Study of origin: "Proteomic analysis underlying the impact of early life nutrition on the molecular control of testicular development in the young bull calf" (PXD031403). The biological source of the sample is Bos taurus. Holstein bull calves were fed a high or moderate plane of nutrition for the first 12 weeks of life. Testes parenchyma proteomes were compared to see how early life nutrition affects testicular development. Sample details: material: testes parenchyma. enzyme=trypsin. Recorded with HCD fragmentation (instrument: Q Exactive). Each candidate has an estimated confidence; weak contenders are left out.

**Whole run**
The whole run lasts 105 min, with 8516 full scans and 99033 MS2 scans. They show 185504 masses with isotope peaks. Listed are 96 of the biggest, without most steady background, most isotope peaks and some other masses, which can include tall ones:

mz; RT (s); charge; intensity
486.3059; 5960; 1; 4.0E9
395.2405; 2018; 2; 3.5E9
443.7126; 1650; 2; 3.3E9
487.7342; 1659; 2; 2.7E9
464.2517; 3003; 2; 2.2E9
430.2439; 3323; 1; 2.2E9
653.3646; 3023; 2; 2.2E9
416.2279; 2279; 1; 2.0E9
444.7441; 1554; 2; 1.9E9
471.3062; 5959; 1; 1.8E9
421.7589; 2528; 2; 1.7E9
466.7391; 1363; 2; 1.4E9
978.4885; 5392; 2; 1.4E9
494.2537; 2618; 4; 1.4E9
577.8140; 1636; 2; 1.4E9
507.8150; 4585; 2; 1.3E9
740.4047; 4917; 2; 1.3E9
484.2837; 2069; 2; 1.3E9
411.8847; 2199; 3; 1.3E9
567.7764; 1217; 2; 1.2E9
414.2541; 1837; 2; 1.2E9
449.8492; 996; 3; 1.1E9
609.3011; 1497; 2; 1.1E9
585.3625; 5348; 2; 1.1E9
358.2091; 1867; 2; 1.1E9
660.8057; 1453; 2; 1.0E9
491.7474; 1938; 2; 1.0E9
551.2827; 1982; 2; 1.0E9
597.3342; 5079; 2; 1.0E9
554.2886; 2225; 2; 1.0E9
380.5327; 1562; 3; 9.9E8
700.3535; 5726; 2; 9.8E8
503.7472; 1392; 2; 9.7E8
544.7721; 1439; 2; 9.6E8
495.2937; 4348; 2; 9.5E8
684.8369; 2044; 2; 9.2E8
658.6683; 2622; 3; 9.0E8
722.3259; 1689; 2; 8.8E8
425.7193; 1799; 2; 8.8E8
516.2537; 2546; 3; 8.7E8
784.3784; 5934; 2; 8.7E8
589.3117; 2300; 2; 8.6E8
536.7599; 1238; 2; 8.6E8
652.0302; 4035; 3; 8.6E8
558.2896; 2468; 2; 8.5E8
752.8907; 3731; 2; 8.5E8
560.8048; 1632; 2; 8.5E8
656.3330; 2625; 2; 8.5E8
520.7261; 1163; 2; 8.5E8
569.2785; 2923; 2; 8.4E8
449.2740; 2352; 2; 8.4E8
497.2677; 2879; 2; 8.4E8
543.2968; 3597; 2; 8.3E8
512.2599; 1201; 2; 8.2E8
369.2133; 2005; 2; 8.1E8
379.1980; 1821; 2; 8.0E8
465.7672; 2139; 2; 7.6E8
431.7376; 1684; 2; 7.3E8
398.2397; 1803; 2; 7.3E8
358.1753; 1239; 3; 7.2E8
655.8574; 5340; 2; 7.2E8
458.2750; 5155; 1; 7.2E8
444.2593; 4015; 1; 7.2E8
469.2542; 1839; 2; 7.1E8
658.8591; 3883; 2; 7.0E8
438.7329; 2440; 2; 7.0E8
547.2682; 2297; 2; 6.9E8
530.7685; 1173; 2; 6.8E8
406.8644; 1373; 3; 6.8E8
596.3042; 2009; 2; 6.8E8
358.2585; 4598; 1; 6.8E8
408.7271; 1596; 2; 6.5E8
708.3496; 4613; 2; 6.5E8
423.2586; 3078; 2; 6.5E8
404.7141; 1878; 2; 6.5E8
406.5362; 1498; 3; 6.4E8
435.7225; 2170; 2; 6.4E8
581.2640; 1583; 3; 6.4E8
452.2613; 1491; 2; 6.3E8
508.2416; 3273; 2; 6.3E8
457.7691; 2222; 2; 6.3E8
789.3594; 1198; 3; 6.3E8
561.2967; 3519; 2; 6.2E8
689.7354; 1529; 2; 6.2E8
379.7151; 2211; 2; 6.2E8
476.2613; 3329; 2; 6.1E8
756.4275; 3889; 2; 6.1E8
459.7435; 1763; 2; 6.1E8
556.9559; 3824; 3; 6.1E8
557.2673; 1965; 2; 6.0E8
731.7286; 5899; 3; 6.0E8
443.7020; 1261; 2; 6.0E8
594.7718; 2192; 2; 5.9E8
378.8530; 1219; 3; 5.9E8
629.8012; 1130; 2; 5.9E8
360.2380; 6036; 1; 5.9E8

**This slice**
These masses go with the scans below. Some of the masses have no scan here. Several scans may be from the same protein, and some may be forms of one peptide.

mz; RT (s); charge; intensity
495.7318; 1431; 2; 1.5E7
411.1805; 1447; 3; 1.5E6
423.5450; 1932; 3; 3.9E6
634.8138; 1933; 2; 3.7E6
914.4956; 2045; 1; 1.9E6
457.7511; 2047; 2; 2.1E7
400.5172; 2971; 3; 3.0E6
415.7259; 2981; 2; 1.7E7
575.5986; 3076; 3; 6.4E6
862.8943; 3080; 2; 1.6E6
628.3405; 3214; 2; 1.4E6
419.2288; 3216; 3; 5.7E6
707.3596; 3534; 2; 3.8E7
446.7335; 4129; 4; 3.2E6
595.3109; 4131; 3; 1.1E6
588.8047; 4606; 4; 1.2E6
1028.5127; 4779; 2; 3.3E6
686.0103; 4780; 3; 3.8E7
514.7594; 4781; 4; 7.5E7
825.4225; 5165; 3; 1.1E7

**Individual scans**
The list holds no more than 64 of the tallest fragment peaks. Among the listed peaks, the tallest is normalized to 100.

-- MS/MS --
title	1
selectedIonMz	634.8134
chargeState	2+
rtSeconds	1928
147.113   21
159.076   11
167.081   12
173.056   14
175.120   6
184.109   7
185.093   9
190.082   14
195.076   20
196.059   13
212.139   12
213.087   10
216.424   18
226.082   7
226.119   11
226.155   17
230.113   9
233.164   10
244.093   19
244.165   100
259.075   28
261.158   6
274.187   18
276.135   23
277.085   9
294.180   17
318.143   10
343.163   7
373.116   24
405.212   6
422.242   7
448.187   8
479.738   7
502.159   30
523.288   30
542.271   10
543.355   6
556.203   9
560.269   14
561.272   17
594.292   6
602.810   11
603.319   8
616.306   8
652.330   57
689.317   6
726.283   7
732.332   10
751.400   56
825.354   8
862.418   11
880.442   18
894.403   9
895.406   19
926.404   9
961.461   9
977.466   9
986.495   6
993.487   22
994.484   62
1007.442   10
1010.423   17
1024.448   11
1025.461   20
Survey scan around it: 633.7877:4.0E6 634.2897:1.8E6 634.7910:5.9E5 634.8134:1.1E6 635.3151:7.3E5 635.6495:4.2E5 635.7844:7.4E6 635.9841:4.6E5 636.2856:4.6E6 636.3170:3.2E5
Interpretation: M[Oxidation]KGDYDVTVPK (confident, 99%)
Protein: AHNAK nucleoprotein (AHNAK, A0A3Q1NE82)
Fragment assignments: 147.113 is y1, 244.165 is y2, 543.355 is y5, 993.487 is y9, 276.135 is b2, 448.187 is b4, 726.283 is b6, 825.354 is b7, 926.404 is b8, 1025.461 is b9, 226.155 is y2-H2O, 212.139 is b2-CH4SO, 961.461 is b9-CH4SO, 1007.442 is b9-H2O

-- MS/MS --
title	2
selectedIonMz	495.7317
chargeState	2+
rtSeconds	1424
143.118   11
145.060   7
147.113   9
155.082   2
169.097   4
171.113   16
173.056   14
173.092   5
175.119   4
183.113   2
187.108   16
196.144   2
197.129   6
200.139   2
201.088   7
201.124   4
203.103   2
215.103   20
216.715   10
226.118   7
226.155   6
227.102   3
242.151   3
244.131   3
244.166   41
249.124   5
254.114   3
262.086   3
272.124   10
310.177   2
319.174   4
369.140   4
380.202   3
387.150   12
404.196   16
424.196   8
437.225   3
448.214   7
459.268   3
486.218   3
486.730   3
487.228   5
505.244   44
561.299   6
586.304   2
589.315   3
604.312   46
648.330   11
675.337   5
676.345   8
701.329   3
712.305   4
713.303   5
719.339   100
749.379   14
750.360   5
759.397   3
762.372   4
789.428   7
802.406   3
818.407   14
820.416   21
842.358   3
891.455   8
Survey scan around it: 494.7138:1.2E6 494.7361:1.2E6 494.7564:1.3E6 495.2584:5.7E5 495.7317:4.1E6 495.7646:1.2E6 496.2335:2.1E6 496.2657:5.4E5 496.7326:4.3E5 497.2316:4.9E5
Interpretation: GDVDVTC[Carbamidomethyl]PK (confident, 99%)
Protein: AHNAK nucleoprotein (AHNAK, A0A3Q1NE82)
Fragment assignments: 147.113 is y1, 244.166 is y2, 404.196 is y3, 505.244 is y4, 604.312 is y5, 719.339 is y6, 818.407 is y7, 173.056 is b2, 272.124 is b3, 387.150 is b4, 486.218 is b5, 226.155 is y2-H2O, 487.228 is y4-H2O, 586.304 is y5-H2O, 701.329 is y6-H2O, 254.114 is b3-H2O, 369.140 is b4-H2O, 145.060 is a2, 244.131 is a3, 486.730 is prec-H2O^2, 183.113 is int. VT-H2O, 187.108 is int. DV-CO, 201.124 is int. VT, 215.103 is int. DV, 262.086 is int. TC[Carbamidomethyl]

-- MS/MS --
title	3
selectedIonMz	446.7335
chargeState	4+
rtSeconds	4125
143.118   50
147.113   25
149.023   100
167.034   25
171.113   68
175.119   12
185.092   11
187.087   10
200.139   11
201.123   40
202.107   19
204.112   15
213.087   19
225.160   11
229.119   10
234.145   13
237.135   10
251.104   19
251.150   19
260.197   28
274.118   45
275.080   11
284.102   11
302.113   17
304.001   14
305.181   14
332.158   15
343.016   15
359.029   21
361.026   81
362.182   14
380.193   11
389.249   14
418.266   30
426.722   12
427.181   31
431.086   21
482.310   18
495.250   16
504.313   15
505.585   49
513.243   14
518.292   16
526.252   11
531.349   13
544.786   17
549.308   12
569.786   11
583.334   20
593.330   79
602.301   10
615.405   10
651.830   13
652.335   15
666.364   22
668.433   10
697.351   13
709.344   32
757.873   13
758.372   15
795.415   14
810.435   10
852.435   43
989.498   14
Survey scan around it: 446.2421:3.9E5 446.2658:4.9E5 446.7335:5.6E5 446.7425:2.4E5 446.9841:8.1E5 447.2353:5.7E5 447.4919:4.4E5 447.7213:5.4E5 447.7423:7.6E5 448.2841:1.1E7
Interpretation: VAVPDVDVHGPDWHLK (confident, 99%)
Protein: AHNAK nucleoprotein (AHNAK, A0A3Q1NE82)
Fragment assignments: 147.113 is y1, 260.197 is y2, 583.334 is y4, 852.435 is y7, 426.722 is y7^2, 544.786 is y9^2, 602.301 is y10^2, 651.830 is y11^2, 709.344 is y12^2, 757.873 is y13^2, 505.585 is y13^3, 171.113 is b2, 795.415 is b8, 989.498 is b10, 495.250 is b10^2, 143.118 is a2, 427.181 is int. PDVD, 526.252 is int. PDVDV, 652.335 is y11^2 13C, 758.372 is y13^2 13C

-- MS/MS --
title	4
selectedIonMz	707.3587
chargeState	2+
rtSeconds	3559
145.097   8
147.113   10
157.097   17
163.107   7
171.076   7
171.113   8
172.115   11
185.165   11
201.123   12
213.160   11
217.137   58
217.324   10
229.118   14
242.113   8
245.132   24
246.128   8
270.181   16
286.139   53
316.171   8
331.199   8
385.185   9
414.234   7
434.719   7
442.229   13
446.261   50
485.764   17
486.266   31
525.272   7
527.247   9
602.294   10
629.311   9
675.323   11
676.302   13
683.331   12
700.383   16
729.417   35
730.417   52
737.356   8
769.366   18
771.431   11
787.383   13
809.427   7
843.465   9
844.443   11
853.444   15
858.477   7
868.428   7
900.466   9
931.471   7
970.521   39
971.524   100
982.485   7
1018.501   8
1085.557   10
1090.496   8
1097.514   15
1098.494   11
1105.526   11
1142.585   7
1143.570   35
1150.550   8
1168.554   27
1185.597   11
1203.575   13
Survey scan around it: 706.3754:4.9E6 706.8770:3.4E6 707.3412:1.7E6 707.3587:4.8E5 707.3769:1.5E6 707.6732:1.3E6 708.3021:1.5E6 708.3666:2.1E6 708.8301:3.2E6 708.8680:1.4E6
Interpretation: VEGDLEAPEVDIK (confident, 99%)
Protein: AHNAK nucleoprotein (AHNAK, A0A3Q1NE82)
Fragment assignments: 147.113 is y1, 700.383 is y6, 771.431 is y7, 900.466 is y8, 1185.597 is y11, 229.118 is b2, 286.139 is b3, 201.123 is a2

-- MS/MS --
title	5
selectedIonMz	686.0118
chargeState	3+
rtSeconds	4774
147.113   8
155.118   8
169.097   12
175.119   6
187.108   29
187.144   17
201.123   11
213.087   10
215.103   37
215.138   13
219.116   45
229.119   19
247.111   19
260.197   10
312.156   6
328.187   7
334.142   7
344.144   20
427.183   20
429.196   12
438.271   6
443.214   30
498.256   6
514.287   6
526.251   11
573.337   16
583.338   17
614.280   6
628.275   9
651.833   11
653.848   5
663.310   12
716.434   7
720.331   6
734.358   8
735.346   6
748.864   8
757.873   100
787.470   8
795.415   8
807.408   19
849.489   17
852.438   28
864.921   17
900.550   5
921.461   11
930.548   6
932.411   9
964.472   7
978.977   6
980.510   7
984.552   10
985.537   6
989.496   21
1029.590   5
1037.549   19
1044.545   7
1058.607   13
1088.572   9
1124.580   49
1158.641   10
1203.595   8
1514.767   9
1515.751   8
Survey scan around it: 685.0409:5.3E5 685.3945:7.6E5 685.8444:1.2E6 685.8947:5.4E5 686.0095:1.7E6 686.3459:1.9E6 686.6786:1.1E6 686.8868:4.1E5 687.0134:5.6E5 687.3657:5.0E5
Interpretation: VDIDVPDVDVHGPDWHLK (confident, 99%)
Protein: AHNAK nucleoprotein (AHNAK, A0A3Q1NE82)
Fragment assignments: 147.113 is y1, 260.197 is y2, 583.338 is y4, 795.415 is y6, 852.438 is y7, 989.496 is y8, 1088.572 is y9, 1203.595 is y10, 651.833 is y11^2, 757.873 is y13^2, 807.408 is y14^2, 864.921 is y15^2, 921.461 is y16^2, 978.977 is y17^2, 215.103 is b2, 328.187 is b3, 443.214 is b4, 748.864 is y13-H2O^2, 187.108 is a2, 201.123 is int. DI-CO, 213.087 is int. PD, 229.119 is int. DI, 312.156 is int. DVP, 344.144 is int. DID, 427.183 is int. DVPD, 429.196 is int. DVDV, 526.251 is int. PDVDV, 663.310 is int. PDVDVH

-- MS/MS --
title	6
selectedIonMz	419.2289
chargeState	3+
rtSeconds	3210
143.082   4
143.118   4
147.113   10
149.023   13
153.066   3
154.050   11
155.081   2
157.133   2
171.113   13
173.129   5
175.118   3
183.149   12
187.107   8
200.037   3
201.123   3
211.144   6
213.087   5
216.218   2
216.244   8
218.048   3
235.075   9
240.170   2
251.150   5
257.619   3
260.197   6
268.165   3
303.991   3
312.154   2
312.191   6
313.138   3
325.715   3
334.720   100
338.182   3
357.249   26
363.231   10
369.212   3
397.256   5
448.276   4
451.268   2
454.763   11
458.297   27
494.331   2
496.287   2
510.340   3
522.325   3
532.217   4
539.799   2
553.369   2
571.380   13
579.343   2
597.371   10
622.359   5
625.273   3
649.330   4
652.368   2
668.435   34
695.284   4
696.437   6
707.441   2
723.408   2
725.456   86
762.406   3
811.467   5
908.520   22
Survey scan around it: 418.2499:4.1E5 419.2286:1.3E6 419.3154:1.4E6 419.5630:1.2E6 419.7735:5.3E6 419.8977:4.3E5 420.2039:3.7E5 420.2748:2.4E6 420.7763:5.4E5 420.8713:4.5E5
Interpretation: ISM[Oxidation]PDVSLHLK (confident, 99%)
Protein: AHNAK nucleoprotein (AHNAK, A0A3Q1NE82)
Fragment assignments: 147.113 is y1, 260.197 is y2, 397.256 is y3, 510.340 is y4, 597.371 is y5, 696.437 is y6, 811.467 is y7, 908.520 is y8, 454.763 is y8^2, 201.123 is b2, 173.129 is a2
Probably co-isolated: IGPITPLK, 2+, precursor 419.77. Ions: 171.113 is b2, 268.165 is b3, 357.249 is y3, 458.297 is y4, 571.380 is y5, 668.435 is y6, 725.456 is y7

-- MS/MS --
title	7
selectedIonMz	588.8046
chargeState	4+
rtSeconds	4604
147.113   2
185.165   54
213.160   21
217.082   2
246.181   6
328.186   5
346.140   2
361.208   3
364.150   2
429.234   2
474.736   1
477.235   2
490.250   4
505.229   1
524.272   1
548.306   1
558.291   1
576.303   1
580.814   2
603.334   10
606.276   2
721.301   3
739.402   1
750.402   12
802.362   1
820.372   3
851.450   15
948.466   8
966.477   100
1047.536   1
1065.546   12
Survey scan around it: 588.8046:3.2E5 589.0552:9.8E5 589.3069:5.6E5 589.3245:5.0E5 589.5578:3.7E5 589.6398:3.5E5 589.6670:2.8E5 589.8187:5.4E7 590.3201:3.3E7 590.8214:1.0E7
Interpretation: APKVDIDVPDVDVHGPDWHLK (tentative, 60%)
Protein: AHNAK nucleoprotein (AHNAK, A0A3Q1NE82), if the peptide is right
Fragment assignments: 147.113 is y1, 739.402 is b7

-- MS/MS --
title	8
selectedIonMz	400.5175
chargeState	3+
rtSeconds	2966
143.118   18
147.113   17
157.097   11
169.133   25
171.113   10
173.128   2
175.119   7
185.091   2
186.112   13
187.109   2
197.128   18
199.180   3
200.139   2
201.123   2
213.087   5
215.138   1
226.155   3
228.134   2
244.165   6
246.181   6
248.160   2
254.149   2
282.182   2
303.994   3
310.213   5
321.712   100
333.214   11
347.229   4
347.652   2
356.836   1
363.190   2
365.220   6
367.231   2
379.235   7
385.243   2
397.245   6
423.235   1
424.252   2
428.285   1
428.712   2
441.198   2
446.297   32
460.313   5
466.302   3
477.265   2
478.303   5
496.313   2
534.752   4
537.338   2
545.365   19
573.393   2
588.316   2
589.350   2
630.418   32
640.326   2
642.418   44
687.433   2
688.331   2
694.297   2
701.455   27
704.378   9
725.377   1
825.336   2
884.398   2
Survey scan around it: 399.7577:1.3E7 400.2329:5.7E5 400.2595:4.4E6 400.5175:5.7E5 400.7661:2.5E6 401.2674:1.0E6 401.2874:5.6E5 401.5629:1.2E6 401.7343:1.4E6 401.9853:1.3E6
Interpretation: MPDMHVNMPK (fairly confident, 90%)
Protein: AHNAK nucleoprotein (AHNAK, A0A3Q1NE82)
Fragment assignments: 147.113 is y1, 244.165 is y2, 588.316 is y5, 725.377 is y6, 363.190 is y6^2, 428.712 is y7^2, 534.752 is y9^2, 356.836 is y9^3, 825.336 is b7, 226.155 is y2-H2O
Probably co-isolated: GVPVISVK, 2+, precursor 399.76. Ions: 157.097 is b2, 246.181 is y2, 254.149 is b3, 333.214 is y3, 446.297 is y4, 466.302 is b5, 545.365 is y5, 642.418 is y6

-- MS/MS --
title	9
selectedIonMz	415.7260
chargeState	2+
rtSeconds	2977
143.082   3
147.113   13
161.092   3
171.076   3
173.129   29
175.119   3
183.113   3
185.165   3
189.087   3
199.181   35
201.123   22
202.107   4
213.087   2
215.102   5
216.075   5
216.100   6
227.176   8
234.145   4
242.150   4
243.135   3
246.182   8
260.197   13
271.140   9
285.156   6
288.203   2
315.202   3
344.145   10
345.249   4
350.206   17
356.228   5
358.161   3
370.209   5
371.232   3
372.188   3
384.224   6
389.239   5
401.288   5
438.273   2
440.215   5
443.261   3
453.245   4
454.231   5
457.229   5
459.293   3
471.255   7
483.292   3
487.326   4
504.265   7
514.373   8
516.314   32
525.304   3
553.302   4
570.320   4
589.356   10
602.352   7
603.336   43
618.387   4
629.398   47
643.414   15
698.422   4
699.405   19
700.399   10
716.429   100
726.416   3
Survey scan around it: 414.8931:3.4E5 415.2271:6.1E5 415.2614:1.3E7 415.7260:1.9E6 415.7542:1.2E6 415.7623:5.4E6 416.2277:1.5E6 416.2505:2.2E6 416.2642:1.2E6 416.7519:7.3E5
Interpretation: MPDINIK (fairly confident, 90%)
Protein: AHNAK nucleoprotein (AHNAK, A0A3Q1NE82)
Fragment assignments: 147.113 is y1, 260.197 is y2, 487.326 is y4, 602.352 is y5, 699.405 is y6, 350.206 is y6^2, 356.228 is y3-H2O

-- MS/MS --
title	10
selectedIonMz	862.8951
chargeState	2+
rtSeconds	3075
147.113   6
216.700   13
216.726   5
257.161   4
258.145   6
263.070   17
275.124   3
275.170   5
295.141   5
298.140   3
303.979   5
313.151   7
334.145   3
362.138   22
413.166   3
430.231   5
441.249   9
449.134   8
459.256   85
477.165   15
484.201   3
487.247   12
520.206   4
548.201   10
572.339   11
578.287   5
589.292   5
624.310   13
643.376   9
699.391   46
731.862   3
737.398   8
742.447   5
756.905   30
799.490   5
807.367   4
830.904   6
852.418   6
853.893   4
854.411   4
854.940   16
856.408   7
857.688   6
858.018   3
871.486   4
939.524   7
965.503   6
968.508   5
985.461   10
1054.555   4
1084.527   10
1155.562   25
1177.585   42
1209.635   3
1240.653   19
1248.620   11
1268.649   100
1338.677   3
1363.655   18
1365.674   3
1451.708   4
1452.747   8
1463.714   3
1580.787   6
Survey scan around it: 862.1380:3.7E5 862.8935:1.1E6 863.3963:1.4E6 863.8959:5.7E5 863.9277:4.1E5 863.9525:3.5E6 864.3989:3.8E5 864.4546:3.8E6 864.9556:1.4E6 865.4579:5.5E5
Interpretation: M[Oxidation]DVDAPDIDIHGPEGK (confident, 99%)
Protein: AHNAK nucleoprotein (AHNAK, A0A3Q1NE82)
Fragment assignments: 147.113 is y1, 430.231 is y4, 487.247 is y5, 624.310 is y6, 737.398 is y7, 852.418 is y8, 965.503 is y9, 1177.585 is y11, 589.292 is y11^2, 1248.620 is y12, 1363.655 is y13, 731.862 is y14^2, 263.070 is b2, 362.138 is b3, 477.165 is b4, 548.201 is b5, 298.140 is b3-CH4SO, 413.166 is b4-CH4SO, 484.201 is b5-CH4SO, 334.145 is a3, 520.206 is a5, 853.893 is prec-H2O^2

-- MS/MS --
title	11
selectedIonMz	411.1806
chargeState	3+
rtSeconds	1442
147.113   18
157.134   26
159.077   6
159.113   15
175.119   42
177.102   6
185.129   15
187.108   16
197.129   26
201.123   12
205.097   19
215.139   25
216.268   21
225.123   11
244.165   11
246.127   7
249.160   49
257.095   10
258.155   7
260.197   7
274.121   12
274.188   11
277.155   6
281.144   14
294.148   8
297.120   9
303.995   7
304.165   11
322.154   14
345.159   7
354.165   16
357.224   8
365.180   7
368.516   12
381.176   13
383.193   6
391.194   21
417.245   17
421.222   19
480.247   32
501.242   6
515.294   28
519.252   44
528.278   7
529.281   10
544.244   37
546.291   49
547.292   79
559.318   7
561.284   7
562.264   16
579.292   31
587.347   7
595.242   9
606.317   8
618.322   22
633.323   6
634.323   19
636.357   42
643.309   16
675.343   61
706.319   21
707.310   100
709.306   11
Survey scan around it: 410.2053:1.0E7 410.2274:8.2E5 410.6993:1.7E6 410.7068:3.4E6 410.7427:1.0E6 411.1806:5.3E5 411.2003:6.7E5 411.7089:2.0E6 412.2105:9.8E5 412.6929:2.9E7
Interpretation: MPDM[Oxidation]HVNM[Oxidation]PK (leaning, 65%); else M[Oxidation]PDMHVNM[Oxidation]PK (doubtful, 20%)
The site of the modification is ambiguous.
Protein: AHNAK nucleoprotein (AHNAK, A0A3Q1NE82)
Fragment assignments (top candidate): 147.113 is y1, 244.165 is y2, 391.194 is y3, 294.148 is y5-NH3^2
Probably co-isolated: FGVQSER, 2+, precursor 411.71. Ions: 175.119 is y1, 205.097 is b2, 304.165 is b3, 519.252 is y4, 618.322 is y5, 675.343 is y6

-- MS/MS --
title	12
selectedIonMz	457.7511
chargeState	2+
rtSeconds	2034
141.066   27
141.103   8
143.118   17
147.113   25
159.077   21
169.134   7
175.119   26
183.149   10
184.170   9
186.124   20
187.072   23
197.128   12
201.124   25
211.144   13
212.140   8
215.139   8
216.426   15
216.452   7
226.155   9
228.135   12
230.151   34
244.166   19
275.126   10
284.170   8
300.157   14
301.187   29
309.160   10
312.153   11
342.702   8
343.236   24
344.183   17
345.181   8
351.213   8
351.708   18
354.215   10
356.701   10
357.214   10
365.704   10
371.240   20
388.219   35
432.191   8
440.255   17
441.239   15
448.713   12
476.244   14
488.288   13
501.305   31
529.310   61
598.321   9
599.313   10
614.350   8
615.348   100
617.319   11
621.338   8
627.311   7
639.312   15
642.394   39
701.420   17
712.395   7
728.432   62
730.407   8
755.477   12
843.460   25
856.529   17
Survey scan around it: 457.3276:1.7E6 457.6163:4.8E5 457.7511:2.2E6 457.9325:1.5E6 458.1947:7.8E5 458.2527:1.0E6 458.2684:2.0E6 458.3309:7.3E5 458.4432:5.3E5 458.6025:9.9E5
Interpretation: ADINISGPK (confident, 99%)
Protein: AHNAK nucleoprotein (AHNAK, A0A3Q1NE82)
Fragment assignments: 147.113 is y1, 244.166 is y2, 301.187 is y3, 388.219 is y4, 501.305 is y5, 615.348 is y6, 728.432 is y7, 843.460 is y8, 187.072 is b2, 300.157 is b3, 226.155 is y2-H2O, 598.321 is y6-NH3, 159.077 is a2

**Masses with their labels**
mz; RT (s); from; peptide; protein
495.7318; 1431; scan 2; GDVDVTC[Carbamidomethyl]PK; AHNAK
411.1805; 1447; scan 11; MPDM[Oxidation]HVNM[Oxidation]PK (site uncertain); AHNAK
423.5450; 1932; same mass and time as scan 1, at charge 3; M[Oxidation]KGDYDVTVPK; AHNAK
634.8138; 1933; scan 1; M[Oxidation]KGDYDVTVPK; AHNAK
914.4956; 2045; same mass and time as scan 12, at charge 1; ADINISGPK; AHNAK
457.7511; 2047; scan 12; ADINISGPK; AHNAK
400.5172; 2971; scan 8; MPDMHVNMPK; AHNAK
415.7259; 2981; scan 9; MPDINIK; AHNAK
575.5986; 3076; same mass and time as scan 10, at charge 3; M[Oxidation]DVDAPDIDIHGPEGK; AHNAK
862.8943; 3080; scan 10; M[Oxidation]DVDAPDIDIHGPEGK; AHNAK
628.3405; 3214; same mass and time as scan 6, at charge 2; ISM[Oxidation]PDVSLHLK; AHNAK
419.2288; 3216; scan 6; ISM[Oxidation]PDVSLHLK; AHNAK
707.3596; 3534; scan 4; VEGDLEAPEVDIK; AHNAK
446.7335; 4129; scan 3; VAVPDVDVHGPDWHLK; AHNAK
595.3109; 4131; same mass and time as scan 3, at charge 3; VAVPDVDVHGPDWHLK; AHNAK
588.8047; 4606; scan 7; APKVDIDVPDVDVHGPDWHLK (uncertain); AHNAK, if the peptide is right
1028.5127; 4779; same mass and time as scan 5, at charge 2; VDIDVPDVDVHGPDWHLK; AHNAK
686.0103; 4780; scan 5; VDIDVPDVDVHGPDWHLK; AHNAK
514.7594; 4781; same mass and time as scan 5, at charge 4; VDIDVPDVDVHGPDWHLK; AHNAK
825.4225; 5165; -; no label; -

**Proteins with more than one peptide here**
- Scans 1, 2, 3, 4, 5, 6, 8, 9, 10, 11 and 12: 10 peptides of AHNAK nucleoprotein (AHNAK, A0A3Q1NE82). These scans cover residues 1709-1719, 1723-1733, 2461-2469, 2528-2540, 2546-2561, 2647-2655, 2928-2945, 3056-3071, 3079-3088 and 3329-3335 of its 5640 residues. Scan 7 may belong here too.